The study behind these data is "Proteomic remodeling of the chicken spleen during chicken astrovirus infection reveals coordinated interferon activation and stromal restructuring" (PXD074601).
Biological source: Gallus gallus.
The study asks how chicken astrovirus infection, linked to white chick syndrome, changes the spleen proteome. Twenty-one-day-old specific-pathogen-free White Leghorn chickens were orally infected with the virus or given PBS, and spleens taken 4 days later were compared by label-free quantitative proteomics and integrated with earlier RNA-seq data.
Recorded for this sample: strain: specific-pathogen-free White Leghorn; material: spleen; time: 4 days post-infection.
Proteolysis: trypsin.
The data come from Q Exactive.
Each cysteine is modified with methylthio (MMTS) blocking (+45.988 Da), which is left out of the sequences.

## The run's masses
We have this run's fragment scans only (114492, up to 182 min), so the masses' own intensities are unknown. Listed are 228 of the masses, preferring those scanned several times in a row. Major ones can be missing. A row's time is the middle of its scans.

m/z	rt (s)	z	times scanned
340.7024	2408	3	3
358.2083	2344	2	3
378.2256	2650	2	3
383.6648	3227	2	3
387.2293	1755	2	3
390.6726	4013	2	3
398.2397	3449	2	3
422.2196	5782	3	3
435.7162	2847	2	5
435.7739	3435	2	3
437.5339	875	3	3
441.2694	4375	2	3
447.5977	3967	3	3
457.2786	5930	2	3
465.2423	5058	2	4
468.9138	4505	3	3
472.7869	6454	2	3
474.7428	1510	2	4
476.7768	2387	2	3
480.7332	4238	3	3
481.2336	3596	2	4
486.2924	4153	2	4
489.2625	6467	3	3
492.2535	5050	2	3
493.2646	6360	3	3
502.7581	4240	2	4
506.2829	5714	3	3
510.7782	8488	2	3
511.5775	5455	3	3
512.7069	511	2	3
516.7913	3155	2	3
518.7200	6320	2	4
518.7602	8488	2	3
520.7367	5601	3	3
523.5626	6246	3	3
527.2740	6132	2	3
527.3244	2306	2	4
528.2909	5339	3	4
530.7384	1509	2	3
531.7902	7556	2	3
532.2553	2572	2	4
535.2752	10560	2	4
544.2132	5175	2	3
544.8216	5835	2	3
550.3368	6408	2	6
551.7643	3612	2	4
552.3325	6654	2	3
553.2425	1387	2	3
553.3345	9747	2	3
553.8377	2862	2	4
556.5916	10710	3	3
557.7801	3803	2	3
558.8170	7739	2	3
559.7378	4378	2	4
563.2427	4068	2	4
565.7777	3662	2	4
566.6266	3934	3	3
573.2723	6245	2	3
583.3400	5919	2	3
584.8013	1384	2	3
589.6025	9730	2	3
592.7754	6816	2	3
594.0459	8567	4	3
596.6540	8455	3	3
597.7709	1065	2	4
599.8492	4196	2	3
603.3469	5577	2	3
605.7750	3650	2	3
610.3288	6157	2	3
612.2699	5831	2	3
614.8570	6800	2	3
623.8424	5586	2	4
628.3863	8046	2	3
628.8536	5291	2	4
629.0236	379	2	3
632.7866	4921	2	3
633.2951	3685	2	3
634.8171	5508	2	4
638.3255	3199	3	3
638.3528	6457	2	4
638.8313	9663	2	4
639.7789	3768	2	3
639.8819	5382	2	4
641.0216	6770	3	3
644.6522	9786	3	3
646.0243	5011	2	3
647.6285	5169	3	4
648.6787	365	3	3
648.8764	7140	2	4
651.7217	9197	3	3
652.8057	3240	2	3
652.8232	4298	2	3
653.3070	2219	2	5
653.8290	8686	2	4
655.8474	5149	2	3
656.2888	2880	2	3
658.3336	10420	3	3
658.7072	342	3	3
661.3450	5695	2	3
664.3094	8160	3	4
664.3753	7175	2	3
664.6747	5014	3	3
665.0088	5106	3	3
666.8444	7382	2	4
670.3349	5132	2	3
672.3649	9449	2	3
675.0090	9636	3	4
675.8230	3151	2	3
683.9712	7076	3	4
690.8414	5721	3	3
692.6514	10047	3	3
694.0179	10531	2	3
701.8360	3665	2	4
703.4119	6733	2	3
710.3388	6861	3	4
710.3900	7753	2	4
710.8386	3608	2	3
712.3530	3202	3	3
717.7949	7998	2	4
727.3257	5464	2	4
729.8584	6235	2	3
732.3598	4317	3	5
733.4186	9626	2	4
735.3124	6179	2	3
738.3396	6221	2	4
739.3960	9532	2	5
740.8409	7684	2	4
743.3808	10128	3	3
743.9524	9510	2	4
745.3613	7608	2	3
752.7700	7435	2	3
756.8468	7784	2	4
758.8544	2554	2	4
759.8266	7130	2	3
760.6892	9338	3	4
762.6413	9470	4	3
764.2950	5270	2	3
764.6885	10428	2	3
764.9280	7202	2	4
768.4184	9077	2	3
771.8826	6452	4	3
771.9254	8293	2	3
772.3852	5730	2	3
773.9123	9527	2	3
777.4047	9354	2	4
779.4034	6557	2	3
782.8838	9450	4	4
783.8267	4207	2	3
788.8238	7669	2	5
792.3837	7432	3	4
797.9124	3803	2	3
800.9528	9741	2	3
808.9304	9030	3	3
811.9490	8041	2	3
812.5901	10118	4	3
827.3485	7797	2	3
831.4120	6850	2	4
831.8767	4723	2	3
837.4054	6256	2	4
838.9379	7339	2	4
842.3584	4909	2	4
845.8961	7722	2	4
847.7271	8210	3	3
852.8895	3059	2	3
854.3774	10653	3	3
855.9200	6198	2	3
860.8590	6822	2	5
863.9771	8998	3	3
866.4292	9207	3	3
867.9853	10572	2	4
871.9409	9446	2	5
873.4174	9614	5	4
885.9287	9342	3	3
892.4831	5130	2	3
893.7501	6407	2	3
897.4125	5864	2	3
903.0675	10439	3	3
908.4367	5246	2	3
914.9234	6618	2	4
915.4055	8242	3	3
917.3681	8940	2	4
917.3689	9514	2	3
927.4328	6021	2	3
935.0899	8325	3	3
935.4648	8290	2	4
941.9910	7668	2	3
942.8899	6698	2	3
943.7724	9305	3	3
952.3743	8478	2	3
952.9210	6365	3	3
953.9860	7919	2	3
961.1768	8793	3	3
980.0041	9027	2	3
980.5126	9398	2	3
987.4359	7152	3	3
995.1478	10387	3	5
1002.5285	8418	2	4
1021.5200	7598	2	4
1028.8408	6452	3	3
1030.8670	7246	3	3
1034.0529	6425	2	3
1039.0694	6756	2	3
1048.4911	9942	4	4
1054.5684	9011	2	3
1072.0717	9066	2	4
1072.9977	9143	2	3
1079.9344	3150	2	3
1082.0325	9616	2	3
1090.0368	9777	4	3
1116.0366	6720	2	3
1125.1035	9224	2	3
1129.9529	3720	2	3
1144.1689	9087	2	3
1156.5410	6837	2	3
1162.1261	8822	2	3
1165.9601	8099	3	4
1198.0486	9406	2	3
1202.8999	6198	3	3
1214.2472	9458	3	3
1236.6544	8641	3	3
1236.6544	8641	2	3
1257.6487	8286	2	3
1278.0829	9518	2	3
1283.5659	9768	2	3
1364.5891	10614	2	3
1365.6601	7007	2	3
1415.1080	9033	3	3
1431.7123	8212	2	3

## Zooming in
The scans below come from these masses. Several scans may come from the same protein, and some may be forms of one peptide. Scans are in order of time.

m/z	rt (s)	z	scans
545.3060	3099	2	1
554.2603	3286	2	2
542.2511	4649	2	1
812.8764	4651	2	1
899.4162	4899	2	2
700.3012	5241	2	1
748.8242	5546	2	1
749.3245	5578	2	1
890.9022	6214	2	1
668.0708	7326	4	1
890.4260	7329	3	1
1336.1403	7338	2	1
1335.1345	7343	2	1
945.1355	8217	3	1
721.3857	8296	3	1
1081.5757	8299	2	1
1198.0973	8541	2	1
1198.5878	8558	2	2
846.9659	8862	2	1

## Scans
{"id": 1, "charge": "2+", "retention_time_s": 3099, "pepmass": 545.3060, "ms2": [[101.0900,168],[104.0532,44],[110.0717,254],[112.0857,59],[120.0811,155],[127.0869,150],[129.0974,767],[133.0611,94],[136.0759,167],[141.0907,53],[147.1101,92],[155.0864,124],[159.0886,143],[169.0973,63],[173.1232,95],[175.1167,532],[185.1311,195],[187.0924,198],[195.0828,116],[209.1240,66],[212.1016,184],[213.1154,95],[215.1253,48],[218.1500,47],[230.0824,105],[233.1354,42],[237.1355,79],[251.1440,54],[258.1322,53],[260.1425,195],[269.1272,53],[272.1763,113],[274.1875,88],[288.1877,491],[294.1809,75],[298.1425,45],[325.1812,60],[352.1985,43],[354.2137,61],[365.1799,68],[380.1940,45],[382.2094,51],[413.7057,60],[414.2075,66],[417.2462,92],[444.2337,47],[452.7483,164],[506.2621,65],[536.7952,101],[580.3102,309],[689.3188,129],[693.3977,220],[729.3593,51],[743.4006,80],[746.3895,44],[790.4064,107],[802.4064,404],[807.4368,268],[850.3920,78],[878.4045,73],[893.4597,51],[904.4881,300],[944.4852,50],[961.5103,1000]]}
Possible peptides: {"KGPNIYELR": "99%"}
From: Nipsnap homolog 1 (NIPSNAP1, A0A8V0X4M8)
Peaks accounted for: {"Imm-R-NH3": 112.0857, "Imm-Y": 136.0759, "b2-NH3": 169.0973, "y1": 175.1167, "int PN": 212.1016, "int GPN": 269.1272, "b4-NH3": 380.1940, "int GPNI": 382.2094, "y3": 417.2462, "y7-NH3++": 444.2337, "y7++": 452.7483, "prec-NH3++": 536.7952, "y4": 580.3102, "y5": 693.3977, "y6-NH3": 790.4064, "b7": 802.4064, "y6": 807.4368, "y7": 904.4881, "y8-NH3": 944.4852, "y8": 961.5103}

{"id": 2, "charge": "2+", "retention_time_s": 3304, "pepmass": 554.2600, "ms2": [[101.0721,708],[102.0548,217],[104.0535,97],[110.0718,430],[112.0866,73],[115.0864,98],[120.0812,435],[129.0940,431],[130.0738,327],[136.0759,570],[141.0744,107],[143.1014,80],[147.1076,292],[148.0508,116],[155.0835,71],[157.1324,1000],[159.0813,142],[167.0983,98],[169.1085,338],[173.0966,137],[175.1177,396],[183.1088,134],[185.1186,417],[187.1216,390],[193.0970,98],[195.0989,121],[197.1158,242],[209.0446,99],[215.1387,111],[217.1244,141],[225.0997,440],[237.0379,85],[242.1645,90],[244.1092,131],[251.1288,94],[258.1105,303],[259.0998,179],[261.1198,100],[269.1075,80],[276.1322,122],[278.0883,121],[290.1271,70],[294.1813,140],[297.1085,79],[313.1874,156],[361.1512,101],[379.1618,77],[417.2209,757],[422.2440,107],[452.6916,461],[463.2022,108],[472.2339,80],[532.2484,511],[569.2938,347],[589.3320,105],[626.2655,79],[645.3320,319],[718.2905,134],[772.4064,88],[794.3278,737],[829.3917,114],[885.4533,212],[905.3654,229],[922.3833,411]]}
Possible peptides: {"AIQCIDGGQR as its M+1 isotope": "99%"}
From: Pleckstrin (PLEK, A0A8V0Z3V4)
Peaks accounted for: {"Imm-Q": 101.0721, "Imm-R-NH3": 112.0866, "a2": 157.1324, "y1": 175.1177, "b3": 313.1874, "y4": 417.2209, "y8-H2O++": 452.6916, "y5": 532.2484, "y6": 645.3320, "y7": 794.3278, "y8-NH3": 905.3654, "y8": 922.3833}

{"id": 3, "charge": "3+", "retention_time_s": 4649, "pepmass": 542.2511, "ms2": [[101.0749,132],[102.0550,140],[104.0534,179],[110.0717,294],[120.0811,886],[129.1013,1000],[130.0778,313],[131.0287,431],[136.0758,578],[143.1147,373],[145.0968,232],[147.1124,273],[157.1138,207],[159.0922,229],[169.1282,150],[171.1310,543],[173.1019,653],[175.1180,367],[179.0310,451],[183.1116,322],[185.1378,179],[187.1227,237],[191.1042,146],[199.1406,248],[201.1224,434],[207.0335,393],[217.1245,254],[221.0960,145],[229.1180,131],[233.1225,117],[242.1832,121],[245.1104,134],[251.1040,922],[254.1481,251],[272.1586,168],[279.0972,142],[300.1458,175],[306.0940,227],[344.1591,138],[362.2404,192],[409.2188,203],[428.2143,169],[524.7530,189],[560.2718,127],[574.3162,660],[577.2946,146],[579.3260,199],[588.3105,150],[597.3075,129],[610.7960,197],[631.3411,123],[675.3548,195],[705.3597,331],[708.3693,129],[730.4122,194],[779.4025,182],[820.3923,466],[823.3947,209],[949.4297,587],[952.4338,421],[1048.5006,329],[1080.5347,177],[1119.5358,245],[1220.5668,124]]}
Possible peptides: {"GCVVTAVEDMPDSKK": "99%"}
From: Pleckstrin (PLEK, A0A8V0Z3V4)
Peaks accounted for: {"Imm-E": 102.0550, "Imm-M": 104.0534, "y1-H2O": 129.1013, "y1": 147.1124, "a2": 179.0310, "int VTA-H2O": 254.1481, "int VTA": 272.1586, "b3": 306.0940, "y3": 362.2404, "int PDSK": 428.2143, "y9++": 524.7530, "y10++": 560.2718, "y5": 574.3162, "y11++": 610.7960, "y6": 705.3597, "y7": 820.3923, "y8": 949.4297, "y9": 1048.5006, "y10": 1119.5358}

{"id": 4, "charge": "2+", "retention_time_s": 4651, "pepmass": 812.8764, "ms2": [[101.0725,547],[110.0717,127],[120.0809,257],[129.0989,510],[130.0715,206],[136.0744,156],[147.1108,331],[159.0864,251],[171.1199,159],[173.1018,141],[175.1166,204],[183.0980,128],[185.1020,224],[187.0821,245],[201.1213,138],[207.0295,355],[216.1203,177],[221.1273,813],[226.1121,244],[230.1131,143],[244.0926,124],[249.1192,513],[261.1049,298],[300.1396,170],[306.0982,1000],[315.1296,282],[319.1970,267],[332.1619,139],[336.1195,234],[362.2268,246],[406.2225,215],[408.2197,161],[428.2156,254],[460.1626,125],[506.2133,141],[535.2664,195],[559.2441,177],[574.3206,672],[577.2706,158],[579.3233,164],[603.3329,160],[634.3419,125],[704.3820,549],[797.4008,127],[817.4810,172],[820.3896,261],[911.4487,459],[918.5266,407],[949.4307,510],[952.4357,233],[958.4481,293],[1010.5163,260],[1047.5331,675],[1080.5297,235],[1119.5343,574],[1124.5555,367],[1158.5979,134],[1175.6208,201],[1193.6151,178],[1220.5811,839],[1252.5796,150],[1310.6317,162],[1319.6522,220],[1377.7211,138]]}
Same neutral mass as scan 3, in a different charge state and at about the same time. Shared peaks include that scan's b3, y1, y5, y7, y8 and y10.
Possible peptides: {"GCVVTAVEDMPDSKK": "99%"}
From: Pleckstrin (PLEK, A0A8V0Z3V4)
Peaks accounted for: {"y1": 147.1108, "b2": 207.0295, "b3": 306.0982, "int PDSK": 428.2156, "b5": 506.2133, "b6-H2O": 559.2441, "y5": 574.3206, "y7": 820.3896, "y8": 949.4307, "y10": 1119.5343, "y11": 1220.5811, "y12": 1319.6522}
Probable co-eluting peptide: TFTTQETITNAVTAK (2+, m/z 813.42): y3 319.1970, y8 817.4810, y9 918.5266, y11 1175.6208, y13 1377.7211

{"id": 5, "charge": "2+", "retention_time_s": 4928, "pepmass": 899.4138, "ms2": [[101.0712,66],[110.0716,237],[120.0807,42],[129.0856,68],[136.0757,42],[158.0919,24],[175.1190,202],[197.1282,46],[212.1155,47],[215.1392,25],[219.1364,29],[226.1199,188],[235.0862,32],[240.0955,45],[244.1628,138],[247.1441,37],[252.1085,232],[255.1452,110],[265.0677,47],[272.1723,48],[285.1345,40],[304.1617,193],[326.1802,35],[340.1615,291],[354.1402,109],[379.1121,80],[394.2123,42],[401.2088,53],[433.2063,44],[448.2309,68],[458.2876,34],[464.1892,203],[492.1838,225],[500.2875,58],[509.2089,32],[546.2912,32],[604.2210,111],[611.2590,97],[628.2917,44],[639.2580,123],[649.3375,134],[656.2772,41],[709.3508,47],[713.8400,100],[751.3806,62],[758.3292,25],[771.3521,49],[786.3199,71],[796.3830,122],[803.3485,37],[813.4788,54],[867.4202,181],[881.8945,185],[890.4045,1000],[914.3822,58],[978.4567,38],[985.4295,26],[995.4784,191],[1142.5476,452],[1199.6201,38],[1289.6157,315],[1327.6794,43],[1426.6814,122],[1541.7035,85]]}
Possible peptides: {"QQDHFFQASYLEER": "99%"}
From: Pleckstrin (PLEK, A0A8V0Z3V4)
Peaks accounted for: {"a1": 101.0712, "Imm-H": 110.0716, "Imm-F": 120.0807, "Imm-Y": 136.0757, "y1-NH3": 158.0919, "y1": 175.1190, "b2-NH3": 240.0955, "int HF": 285.1345, "y2": 304.1617, "b3-H2O": 354.1402, "y3": 433.2063, "b4-NH3": 492.1838, "b4": 509.2089, "y4": 546.2912, "b5-NH3": 639.2580, "b5": 656.2772, "y5": 709.3508, "y11++": 713.8400, "y12++": 771.3521, "b6-NH3": 786.3199, "y6": 796.3830, "b6": 803.3485, "y7": 867.4202, "prec-H2O++": 890.4045, "b7-NH3": 914.3822, "y8-NH3": 978.4567, "y8": 995.4784, "y9": 1142.5476, "y10": 1289.6157, "y11": 1426.6814, "y12": 1541.7035}

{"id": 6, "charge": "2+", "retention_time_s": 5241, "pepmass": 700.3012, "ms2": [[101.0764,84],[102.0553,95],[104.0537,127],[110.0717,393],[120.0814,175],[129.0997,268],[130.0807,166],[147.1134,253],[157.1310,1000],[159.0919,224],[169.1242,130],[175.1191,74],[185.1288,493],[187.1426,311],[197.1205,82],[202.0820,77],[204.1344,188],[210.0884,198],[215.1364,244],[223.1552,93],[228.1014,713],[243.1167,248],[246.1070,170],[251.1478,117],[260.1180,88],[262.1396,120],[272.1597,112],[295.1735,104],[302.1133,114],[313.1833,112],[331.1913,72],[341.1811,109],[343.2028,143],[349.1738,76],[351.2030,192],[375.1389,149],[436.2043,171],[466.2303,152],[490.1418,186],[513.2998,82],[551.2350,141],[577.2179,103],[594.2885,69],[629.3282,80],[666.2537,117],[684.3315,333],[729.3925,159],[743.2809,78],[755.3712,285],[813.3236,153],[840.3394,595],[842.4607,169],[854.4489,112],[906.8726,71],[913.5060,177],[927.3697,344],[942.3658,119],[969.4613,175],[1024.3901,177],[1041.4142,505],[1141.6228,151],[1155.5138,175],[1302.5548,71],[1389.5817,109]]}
Possible peptides: {"GSTINSPCQDFGK": "99%"}
From: Pleckstrin (PLEK, A0A8V0Z3V4)
Peaks accounted for: {"Imm-F": 120.0814, "y1": 147.1134, "y2": 204.1344, "b3": 246.1070, "b4-H2O": 341.1811, "y3": 351.2030, "y4": 466.2303, "int PCQD": 490.1418, "y5": 594.2885, "y6": 743.2809, "y7": 840.3394, "y8": 927.3697, "y9-NH3": 1024.3901, "y9": 1041.4142}

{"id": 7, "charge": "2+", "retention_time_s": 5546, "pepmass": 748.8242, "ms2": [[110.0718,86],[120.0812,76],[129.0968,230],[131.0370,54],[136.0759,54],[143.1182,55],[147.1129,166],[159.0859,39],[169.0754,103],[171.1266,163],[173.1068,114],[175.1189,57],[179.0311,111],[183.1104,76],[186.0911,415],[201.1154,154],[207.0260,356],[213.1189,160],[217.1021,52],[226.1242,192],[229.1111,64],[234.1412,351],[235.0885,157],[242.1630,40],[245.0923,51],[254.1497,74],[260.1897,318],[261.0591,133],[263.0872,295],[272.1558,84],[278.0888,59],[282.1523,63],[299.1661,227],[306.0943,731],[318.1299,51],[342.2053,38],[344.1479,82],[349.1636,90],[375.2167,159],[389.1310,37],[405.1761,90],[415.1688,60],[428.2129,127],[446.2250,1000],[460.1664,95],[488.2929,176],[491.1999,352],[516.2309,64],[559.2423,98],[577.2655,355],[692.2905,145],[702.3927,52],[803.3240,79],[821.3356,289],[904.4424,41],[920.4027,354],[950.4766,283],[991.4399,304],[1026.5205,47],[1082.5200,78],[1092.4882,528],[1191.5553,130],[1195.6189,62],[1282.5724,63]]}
Compared with scan 3, the neutral mass is about 128.10 Da lighter. Shared peaks include scan 3's b3 and y1. Shifted by that mass: that scan's y5 to 446.2250 (y4 here), y6 to 577.2655 (y5 here), y7 to 692.2905 (y6 here), y8 to 821.3356 (y7 here), y10 to 991.4399 (y9 here).
Possible peptides: {"GCVVTAVEDMPDSK": "99%"}
From: Pleckstrin (PLEK, A0A8V0Z3V4)
Peaks accounted for: {"y1": 147.1129, "a2": 179.0311, "b2": 207.0260, "b3": 306.0943, "int VED": 344.1479, "y4-H2O": 428.2129, "y4": 446.2250, "b6-H2O": 559.2423, "y5": 577.2655, "y6": 692.2905, "y7-H2O": 803.3240, "y7": 821.3356, "y9": 991.4399, "y10": 1092.4882, "y11": 1191.5553}

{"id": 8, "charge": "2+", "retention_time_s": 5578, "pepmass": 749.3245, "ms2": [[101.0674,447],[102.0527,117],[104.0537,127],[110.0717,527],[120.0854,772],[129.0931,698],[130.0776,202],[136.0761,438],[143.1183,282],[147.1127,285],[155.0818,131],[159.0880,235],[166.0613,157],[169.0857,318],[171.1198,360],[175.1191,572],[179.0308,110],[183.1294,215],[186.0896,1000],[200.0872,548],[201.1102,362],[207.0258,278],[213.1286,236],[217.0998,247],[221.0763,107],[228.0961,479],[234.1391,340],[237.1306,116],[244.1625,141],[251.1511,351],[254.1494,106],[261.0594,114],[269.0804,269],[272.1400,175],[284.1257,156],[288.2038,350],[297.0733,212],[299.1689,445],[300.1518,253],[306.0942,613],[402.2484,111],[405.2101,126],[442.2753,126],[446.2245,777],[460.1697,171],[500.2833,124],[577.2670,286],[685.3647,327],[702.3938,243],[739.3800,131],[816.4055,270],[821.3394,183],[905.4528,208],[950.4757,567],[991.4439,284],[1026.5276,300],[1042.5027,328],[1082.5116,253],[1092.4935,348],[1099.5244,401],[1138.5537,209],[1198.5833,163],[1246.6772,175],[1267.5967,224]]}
Possible peptides: {"GCVVTAVEDMPDSK as its M+1 isotope": "99%"}
From: Pleckstrin (PLEK, A0A8V0Z3V4)
Peaks accounted for: {"Imm-M": 104.0537, "y1": 147.1127, "a2": 179.0308, "b2": 207.0258, "b3": 306.0942, "y4": 446.2245, "y5": 577.2670, "y7": 821.3394, "y9": 991.4439, "y10": 1092.4935}

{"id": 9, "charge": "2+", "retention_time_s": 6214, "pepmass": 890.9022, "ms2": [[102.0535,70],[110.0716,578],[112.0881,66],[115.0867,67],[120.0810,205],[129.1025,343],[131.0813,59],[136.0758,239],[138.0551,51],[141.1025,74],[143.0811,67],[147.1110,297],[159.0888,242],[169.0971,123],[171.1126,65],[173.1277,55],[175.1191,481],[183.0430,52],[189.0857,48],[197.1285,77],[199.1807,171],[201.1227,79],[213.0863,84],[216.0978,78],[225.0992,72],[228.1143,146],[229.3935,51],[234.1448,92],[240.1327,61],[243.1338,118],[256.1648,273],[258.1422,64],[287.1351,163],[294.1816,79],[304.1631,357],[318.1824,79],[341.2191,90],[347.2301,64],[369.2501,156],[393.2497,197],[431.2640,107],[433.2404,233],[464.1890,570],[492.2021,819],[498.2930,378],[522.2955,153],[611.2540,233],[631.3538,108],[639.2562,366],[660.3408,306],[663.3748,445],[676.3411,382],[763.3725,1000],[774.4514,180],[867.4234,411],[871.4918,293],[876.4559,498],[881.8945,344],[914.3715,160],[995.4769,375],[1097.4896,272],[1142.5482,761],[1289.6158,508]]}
Against scan 5, this peptide measures about 17.02 Da lighter. Shared peaks include scan 5's y1, y2, y7, y8, y9 and y10. Shifted by that mass: scan 5's b5 to 639.2562.
Possible peptides: {"[-17.0265]-QQDHFFQASYLEER": "90%"}
From: Pleckstrin (PLEK, A0A8V0Z3V4)
Peaks accounted for: {"Imm-E": 102.0535, "Imm-H": 110.0716, "Imm-R-NH3": 112.0881, "Imm-F": 120.0810, "Imm-Y": 136.0758, "y1": 175.1191, "y2-NH3": 287.1351, "y2": 304.1631, "a5": 611.2540, "b5": 639.2562, "y7": 867.4234, "prec-H2O++": 881.8945, "b7": 914.3715, "y8": 995.4769, "y9": 1142.5482, "y10": 1289.6158}

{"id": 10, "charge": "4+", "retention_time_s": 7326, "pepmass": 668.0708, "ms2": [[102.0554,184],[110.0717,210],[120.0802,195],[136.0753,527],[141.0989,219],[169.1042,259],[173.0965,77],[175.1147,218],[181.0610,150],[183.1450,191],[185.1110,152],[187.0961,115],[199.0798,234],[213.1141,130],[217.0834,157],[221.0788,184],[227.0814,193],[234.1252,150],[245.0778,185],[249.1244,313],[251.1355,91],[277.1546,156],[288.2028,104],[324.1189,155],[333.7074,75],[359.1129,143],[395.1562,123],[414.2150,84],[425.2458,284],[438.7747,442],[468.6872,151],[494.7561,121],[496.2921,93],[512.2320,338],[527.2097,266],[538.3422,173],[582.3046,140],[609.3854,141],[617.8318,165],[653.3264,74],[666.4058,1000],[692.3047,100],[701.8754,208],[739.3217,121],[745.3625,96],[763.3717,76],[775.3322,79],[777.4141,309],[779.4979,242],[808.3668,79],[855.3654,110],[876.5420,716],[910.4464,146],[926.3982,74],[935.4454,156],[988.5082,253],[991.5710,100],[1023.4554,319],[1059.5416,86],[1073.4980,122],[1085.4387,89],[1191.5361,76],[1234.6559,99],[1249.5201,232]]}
Possible peptides: {"EDPAYLHYYDPAGGEDPLGAIHLR": "90%"}
From: Pleckstrin (PLEK, A0A8V0Z3V4)
Peaks accounted for: {"a1": 102.0554, "Imm-H": 110.0717, "Imm-Y": 136.0753, "a2": 217.0834, "b2": 245.0778, "int YL": 277.1546, "y2": 288.2028, "b3-H2O": 324.1189, "y6++": 333.7074, "b4-H2O": 395.1562, "int YLH": 414.2150, "y8++": 438.7747, "y9++": 496.2921, "int PAGGED": 527.2097, "y4": 538.3422, "int PAYLH": 582.3046, "y5": 609.3854, "y12++": 617.8318, "y6": 666.4058, "y14++": 701.8754, "b14++": 775.3322, "y7": 779.4979, "b7-H2O": 808.3668, "y8": 876.5420, "y9": 991.5710, "b22++": 1191.5361, "y12": 1234.6559, "b10-H2O": 1249.5201}

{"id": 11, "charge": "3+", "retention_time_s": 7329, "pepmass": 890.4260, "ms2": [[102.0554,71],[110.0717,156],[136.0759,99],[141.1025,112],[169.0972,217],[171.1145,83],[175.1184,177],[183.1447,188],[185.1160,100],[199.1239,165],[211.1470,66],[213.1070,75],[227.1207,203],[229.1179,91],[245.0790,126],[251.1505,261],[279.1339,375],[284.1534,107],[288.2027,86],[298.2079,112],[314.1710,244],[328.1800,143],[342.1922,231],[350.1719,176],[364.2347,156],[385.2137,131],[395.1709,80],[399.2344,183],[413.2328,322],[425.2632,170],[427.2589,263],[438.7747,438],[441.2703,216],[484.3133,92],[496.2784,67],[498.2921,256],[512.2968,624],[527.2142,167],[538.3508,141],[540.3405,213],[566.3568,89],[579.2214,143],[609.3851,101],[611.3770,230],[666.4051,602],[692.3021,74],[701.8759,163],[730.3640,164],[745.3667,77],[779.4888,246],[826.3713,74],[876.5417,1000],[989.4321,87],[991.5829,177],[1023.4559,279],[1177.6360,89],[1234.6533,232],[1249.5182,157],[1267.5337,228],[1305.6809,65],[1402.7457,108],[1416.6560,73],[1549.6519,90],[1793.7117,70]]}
The same neutral mass as scan 10, in a different charge state and at about the same time. Recurring here: scan 10's y5, y6, y7, y8, y8++, y9, y12 and y14++.
Possible peptides: {"EDPAYLHYYDPAGGEDPLGAIHLR": "99%"}
From: Pleckstrin (PLEK, A0A8V0Z3V4)
Peaks accounted for: {"a1": 102.0554, "Imm-H": 110.0717, "Imm-Y": 136.0759, "int PA-CO": 141.1025, "int PA": 169.0972, "int LG": 171.1145, "y1": 175.1184, "b2": 245.0790, "int LH": 251.1505, "y2": 288.2027, "int IHL": 364.2347, "y3": 425.2632, "y8++": 438.7747, "y9++": 496.2784, "y4": 538.3508, "int HYYD": 579.2214, "y5": 609.3851, "y6": 666.4051, "y14++": 701.8759, "int PAYLHY": 745.3667, "y7": 779.4888, "b7": 826.3713, "y8": 876.5417, "b8": 989.4321, "y9": 991.5829, "y11": 1177.6360, "y12": 1234.6533, "b10-H2O": 1249.5182, "b10": 1267.5337, "y13": 1305.6809, "y14": 1402.7457, "b14": 1549.6519, "b16": 1793.7117}

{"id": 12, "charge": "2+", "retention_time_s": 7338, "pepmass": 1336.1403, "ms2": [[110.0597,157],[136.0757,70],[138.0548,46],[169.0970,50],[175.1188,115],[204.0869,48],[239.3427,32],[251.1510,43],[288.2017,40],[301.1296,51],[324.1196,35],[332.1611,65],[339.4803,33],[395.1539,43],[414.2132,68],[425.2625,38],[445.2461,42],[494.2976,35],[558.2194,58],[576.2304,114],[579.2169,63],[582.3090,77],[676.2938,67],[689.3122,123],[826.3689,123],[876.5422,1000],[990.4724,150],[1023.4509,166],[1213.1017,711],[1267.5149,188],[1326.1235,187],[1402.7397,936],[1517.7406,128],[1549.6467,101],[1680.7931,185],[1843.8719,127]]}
Possible peptides: {"EDPAYLHYYDPAGGEDPLGAIHLR as its M+2 isotope": "90%"}
From: Pleckstrin (PLEK, A0A8V0Z3V4)
Peaks accounted for: {"Imm-Y": 136.0757, "int PA": 169.0970, "y1": 175.1188, "int LH": 251.1510, "y2": 288.2017, "int HY": 301.1296, "b3-H2O": 324.1196, "int PAY": 332.1611, "b4-H2O": 395.1539, "int YLH": 414.2132, "y3": 425.2625, "int PAYL": 445.2461, "b5-H2O": 558.2194, "b5": 576.2304, "int HYYD": 579.2169, "b6": 689.3122, "b7": 826.3689, "y8": 876.5422, "y22++": 1213.1017, "b10": 1267.5149, "prec-H2O++": 1326.1235, "y14": 1402.7397, "y15": 1517.7406, "b14": 1549.6467, "y17": 1843.8719}

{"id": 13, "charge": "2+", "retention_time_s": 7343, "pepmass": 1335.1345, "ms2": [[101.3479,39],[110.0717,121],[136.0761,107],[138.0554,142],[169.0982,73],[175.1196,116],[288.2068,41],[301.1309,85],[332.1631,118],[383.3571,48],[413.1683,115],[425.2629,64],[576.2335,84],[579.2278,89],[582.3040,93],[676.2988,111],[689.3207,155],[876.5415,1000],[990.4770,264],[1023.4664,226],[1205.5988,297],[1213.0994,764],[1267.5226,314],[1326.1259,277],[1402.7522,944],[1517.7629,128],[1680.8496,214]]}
Same neutral mass as scan 11, in a different charge state and at about the same time. Recurring here: that scan's b10, y1, y2, y3, y8 and y14.
Possible peptides: {"EDPAYLHYYDPAGGEDPLGAIHLR": "90%"}
From: Pleckstrin (PLEK, A0A8V0Z3V4)
Peaks accounted for: {"Imm-H": 110.0717, "Imm-Y": 136.0761, "int PA": 169.0982, "y1": 175.1196, "y2": 288.2068, "int HY": 301.1309, "int PAY": 332.1631, "b4": 413.1683, "y3": 425.2629, "b5": 576.2335, "int PAYLH": 582.3040, "b6": 689.3207, "y8": 876.5415, "y22++": 1213.0994, "b10": 1267.5226, "prec-H2O++": 1326.1259, "y14": 1402.7522, "y15": 1517.7629, "y16": 1680.8496}

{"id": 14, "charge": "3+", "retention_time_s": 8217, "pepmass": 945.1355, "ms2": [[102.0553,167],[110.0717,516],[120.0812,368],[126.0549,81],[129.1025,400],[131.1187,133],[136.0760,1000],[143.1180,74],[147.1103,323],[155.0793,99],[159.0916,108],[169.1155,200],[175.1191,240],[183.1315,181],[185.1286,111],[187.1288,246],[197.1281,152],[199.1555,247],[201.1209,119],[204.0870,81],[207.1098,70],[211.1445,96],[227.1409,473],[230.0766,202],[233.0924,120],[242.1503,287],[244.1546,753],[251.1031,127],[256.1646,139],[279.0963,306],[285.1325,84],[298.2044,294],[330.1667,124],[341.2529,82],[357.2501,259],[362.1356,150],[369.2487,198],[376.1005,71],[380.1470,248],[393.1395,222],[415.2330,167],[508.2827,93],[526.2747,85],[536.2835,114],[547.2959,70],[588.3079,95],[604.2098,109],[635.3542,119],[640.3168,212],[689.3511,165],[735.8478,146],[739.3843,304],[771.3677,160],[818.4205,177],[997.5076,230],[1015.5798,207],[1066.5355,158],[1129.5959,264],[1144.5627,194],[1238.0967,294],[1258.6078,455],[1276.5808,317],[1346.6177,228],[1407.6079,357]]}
Possible peptides: {"IQFHNVKPECLDAYNSLTEEVLPK": "90%"}
From: Nipsnap homolog 1 (NIPSNAP1, A0A8V0X4M8)
Peaks accounted for: {"Imm-E": 102.0553, "Imm-H": 110.0717, "Imm-F": 120.0812, "y1-H2O": 129.1025, "Imm-Y": 136.0760, "y1": 147.1103, "y2-NH3": 227.1409, "b2": 242.1503, "y3": 357.2501, "int PEC": 376.1005, "y9++": 508.2827, "b4": 526.2747, "b9++": 547.2959, "int PECLD": 604.2098, "b5": 640.3168, "b12++": 735.8478, "b6": 739.3843, "b13++": 771.3677, "y9": 1015.5798, "y10": 1129.5959}

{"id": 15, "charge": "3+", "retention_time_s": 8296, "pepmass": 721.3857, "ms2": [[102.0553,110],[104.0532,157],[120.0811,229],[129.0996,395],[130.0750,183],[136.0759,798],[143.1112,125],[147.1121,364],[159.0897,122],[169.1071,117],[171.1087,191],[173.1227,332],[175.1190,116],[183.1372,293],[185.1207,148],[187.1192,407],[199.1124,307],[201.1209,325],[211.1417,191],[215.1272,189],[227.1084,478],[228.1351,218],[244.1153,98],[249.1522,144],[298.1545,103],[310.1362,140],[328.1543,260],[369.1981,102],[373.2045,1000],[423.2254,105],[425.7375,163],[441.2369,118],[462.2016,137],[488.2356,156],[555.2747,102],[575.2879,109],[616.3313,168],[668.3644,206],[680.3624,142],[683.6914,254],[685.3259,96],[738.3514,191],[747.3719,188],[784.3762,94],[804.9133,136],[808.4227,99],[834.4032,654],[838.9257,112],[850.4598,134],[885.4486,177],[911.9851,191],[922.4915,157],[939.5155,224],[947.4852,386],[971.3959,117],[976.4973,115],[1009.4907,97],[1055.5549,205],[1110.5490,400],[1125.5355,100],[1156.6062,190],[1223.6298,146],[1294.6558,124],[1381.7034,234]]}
Possible peptides: {"LPETINLSALYLSMKDPEK": "99%"}
From: Pleckstrin (PLEK, A0A8V0Z3V4)
Peaks accounted for: {"Imm-E": 102.0553, "Imm-M": 104.0532, "Imm-Y": 136.0759, "y1": 147.1121, "b2": 211.1417, "int IN": 228.1351, "y3": 373.2045, "b4-H2O": 423.2254, "b4": 441.2369, "int SMKD": 462.2016, "y4": 488.2356, "int PETIN": 555.2747, "y5": 616.3313, "b6": 668.3644, "y18+++": 683.6914, "y6": 747.3719, "y14++": 804.9133, "y7": 834.4032, "b8-H2O": 850.4598, "y16++": 911.9851, "b9-NH3": 922.4915, "b9": 939.5155, "y8": 947.4852, "y17++": 976.4973, "y9": 1110.5490, "y10": 1223.6298, "y11": 1294.6558, "y12": 1381.7034}

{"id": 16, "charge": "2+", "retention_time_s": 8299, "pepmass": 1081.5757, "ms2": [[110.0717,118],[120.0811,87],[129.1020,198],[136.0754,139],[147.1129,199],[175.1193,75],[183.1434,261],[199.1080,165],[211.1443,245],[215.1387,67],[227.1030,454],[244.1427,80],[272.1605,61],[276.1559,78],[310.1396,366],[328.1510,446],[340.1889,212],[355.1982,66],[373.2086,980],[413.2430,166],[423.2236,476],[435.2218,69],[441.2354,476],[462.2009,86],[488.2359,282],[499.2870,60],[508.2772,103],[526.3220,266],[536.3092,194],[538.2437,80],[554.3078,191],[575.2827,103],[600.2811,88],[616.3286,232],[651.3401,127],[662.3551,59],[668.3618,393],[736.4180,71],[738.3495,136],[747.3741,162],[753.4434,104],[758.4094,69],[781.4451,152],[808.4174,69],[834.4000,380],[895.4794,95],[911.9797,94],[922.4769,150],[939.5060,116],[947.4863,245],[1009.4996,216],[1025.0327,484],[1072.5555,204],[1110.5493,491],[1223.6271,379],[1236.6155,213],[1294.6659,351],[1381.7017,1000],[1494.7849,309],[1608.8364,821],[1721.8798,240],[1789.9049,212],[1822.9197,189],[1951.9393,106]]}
The same neutral mass as scan 15, at another charge and at about the same time. Recurring here: scan 15's y6, y7, y8, y9, y10, y11, y12 and y16++.
Possible peptides: {"LPETINLSALYLSMKDPEK": "99%"}
From: Pleckstrin (PLEK, A0A8V0Z3V4)
Peaks accounted for: {"y1-H2O": 129.1020, "Imm-Y": 136.0754, "y1": 147.1129, "int PE-CO": 199.1080, "b2": 211.1443, "int TI": 215.1387, "int PE": 227.1030, "int LSA": 272.1605, "y2": 276.1559, "int PET-H2O": 310.1396, "int PET": 328.1510, "b3": 340.1889, "y3-H2O": 355.1982, "y3": 373.2086, "b4-H2O": 423.2236, "int SALY": 435.2218, "b4": 441.2354, "int SMKD": 462.2009, "y4": 488.2359, "b5-H2O": 536.3092, "y5": 616.3286, "b6-NH3": 651.3401, "b6": 668.3618, "y6": 747.3741, "b7": 781.4451, "y7": 834.4000, "b16++": 895.4794, "y16++": 911.9797, "b9-NH3": 922.4769, "b9": 939.5060, "y8": 947.4863, "y18++": 1025.0327, "prec-H2O++": 1072.5555, "y9": 1110.5493, "y10": 1223.6271, "y11": 1294.6659, "y12": 1381.7017, "y13": 1494.7849, "y14": 1608.8364}

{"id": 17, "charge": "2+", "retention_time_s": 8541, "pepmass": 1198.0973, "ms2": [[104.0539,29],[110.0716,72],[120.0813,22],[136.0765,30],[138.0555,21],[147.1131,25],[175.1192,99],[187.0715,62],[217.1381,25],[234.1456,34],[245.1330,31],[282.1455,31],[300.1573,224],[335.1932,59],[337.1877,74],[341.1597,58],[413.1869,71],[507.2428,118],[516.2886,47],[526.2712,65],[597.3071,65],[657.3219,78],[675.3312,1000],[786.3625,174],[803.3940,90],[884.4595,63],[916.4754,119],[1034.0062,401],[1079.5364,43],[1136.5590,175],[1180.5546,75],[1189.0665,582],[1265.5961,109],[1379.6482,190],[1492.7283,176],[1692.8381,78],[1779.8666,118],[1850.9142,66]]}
Possible peptides: {"EGLMLASSLLNEGYLQPAGDTSK as its M+1 isotope": "99%"}
From: Pleckstrin (PLEK, A0A8V0Z3V4)
Peaks accounted for: {"Imm-M": 104.0539, "Imm-Y": 136.0765, "y1": 147.1131, "b2": 187.0715, "int LM-CO": 217.1381, "y2": 234.1456, "int LM": 245.1330, "b3-H2O": 282.1455, "b3": 300.1573, "y3": 335.1932, "b4-H2O": 413.1869, "y5": 507.2428, "b5-H2O": 526.2712, "b6-H2O": 597.3071, "y7-H2O": 657.3219, "y7": 675.3312, "y8-NH3": 786.3625, "y8": 803.3940, "b9-H2O": 884.4595, "y9": 916.4754, "y10": 1079.5364, "y11": 1136.5590, "y12": 1265.5961, "y13": 1379.6482, "y14": 1492.7283, "y16": 1692.8381, "y17": 1779.8666, "y18": 1850.9142}

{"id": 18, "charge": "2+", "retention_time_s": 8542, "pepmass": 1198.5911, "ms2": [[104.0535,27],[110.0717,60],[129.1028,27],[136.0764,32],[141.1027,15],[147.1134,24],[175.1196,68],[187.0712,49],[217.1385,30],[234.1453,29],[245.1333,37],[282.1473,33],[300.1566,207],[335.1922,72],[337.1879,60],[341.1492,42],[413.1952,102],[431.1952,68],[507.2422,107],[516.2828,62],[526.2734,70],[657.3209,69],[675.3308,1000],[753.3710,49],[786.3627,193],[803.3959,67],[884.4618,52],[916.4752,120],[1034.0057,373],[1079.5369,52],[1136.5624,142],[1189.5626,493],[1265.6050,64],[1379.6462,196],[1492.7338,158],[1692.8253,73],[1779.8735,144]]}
Possible peptides: {"EGLMLASSLLNEGYLQPAGDTSK as its M+2 isotope": "90%"}
From: Pleckstrin (PLEK, A0A8V0Z3V4)
Peaks accounted for: {"Imm-M": 104.0535, "y1-H2O": 129.1028, "Imm-Y": 136.0764, "y1": 147.1134, "b2": 187.0712, "int LM-CO": 217.1385, "y2": 234.1453, "int LM": 245.1333, "b3-H2O": 282.1473, "b3": 300.1566, "y3": 335.1922, "int PAGD": 341.1492, "b4": 431.1952, "y5": 507.2422, "b5-H2O": 526.2734, "y7-H2O": 657.3209, "y7": 675.3308, "y8-NH3": 786.3627, "y8": 803.3959, "b9-H2O": 884.4618, "y9": 916.4752, "y10": 1079.5369, "y11": 1136.5624, "y12": 1265.6050, "y13": 1379.6462, "y14": 1492.7338, "y16": 1692.8253, "y17": 1779.8735}

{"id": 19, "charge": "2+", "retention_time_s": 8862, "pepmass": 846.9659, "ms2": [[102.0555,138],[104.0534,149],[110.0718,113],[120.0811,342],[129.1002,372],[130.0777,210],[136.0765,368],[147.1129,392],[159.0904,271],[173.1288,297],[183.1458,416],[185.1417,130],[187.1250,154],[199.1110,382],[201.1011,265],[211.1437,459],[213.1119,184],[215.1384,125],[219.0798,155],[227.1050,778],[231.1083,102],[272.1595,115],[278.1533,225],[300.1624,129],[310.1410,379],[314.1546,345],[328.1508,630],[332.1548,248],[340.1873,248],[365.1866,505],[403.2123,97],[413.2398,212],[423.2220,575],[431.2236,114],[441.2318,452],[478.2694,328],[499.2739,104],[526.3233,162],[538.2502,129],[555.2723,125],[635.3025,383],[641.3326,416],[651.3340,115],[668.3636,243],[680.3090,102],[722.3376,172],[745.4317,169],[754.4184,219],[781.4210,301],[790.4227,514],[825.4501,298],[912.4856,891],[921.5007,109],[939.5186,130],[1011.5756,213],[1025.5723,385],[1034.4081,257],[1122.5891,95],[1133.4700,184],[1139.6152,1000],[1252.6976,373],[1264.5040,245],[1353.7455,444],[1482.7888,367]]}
Compared with scan 15, this peptide measures about 469.22 Da lighter. Shared peaks include scan 15's b2, b4, b6, b9 and y1. Shifted by that mass: scan 15's y6 to 278.1533 (y2 here), y7 to 365.1866 (y3 here), y8 to 478.2694 (y4 here), y9 to 641.3326 (y5 here), y10 to 754.4184 (y6 here).
Possible peptides: {"LPETINLSALYLSMK": "99%"}
From: Pleckstrin (PLEK, A0A8V0Z3V4)
Peaks accounted for: {"Imm-E": 102.0555, "Imm-M": 104.0534, "Imm-Y": 136.0765, "y1": 147.1129, "b2": 211.1437, "int TI": 215.1384, "int PE": 227.1050, "int LSA": 272.1595, "y2": 278.1533, "int PET-H2O": 310.1410, "int PET": 328.1508, "b3": 340.1873, "y3": 365.1866, "a4": 413.2398, "b4-H2O": 423.2220, "b4": 441.2318, "y4": 478.2694, "y5": 641.3326, "b6-NH3": 651.3340, "b6": 668.3636, "y6": 754.4184, "y14-H2O++": 781.4210, "y14++": 790.4227, "y7": 825.4501, "y8": 912.4856, "b9-H2O": 921.5007, "b9": 939.5186, "y9": 1025.5723, "y10-NH3": 1122.5891, "y10": 1139.6152, "y11": 1252.6976, "y12": 1353.7455, "y13": 1482.7888}
Probable co-eluting peptide: MSLVMVCYSPDFEK (2+, m/z 847.87): b2 219.0798, y4 538.2502, y5 635.3025, y6 722.3376, y9 1133.4700, y10 1264.5040

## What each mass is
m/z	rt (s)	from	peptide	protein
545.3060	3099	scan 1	KGPNIYELR	NIPSNAP1
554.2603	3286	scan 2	AIQCIDGGQR as its M+1 isotope	PLEK
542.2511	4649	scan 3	GCVVTAVEDMPDSKK	PLEK
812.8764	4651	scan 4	GCVVTAVEDMPDSKK	PLEK
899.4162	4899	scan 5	QQDHFFQASYLEER	PLEK
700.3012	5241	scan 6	GSTINSPCQDFGK	PLEK
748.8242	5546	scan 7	GCVVTAVEDMPDSK	PLEK
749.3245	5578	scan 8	GCVVTAVEDMPDSK as its M+1 isotope	PLEK
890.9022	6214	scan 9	[-17.0265]-QQDHFFQASYLEER	PLEK
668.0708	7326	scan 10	EDPAYLHYYDPAGGEDPLGAIHLR	PLEK
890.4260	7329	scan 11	EDPAYLHYYDPAGGEDPLGAIHLR	PLEK
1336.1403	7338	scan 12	EDPAYLHYYDPAGGEDPLGAIHLR as its M+2 isotope	PLEK
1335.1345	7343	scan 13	EDPAYLHYYDPAGGEDPLGAIHLR	PLEK
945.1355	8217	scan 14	IQFHNVKPECLDAYNSLTEEVLPK	NIPSNAP1
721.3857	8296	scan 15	LPETINLSALYLSMKDPEK	PLEK
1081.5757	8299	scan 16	LPETINLSALYLSMKDPEK	PLEK
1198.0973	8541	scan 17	EGLMLASSLLNEGYLQPAGDTSK as its M+1 isotope	PLEK
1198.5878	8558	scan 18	EGLMLASSLLNEGYLQPAGDTSK as its M+2 isotope	PLEK
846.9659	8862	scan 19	LPETINLSALYLSMK	PLEK

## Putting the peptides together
- Scans 1 and 14: 2 peptides of Nipsnap homolog 1 (NIPSNAP1, A0A8V0X4M8). These scans cover residues 212-235 and 318-326 of its 422 residues.
- Scans 2, 3, 4, 5, 6, 7, 8, 9, 10, 11, 12, 13, 15, 16, 17, 18 and 19: 9 peptides of Pleckstrin (PLEK, A0A8V0Z3V4). These scans cover residues 135-147, 159-172, 182-191, 203-221, 259-281 and 353-391 of its 434 residues.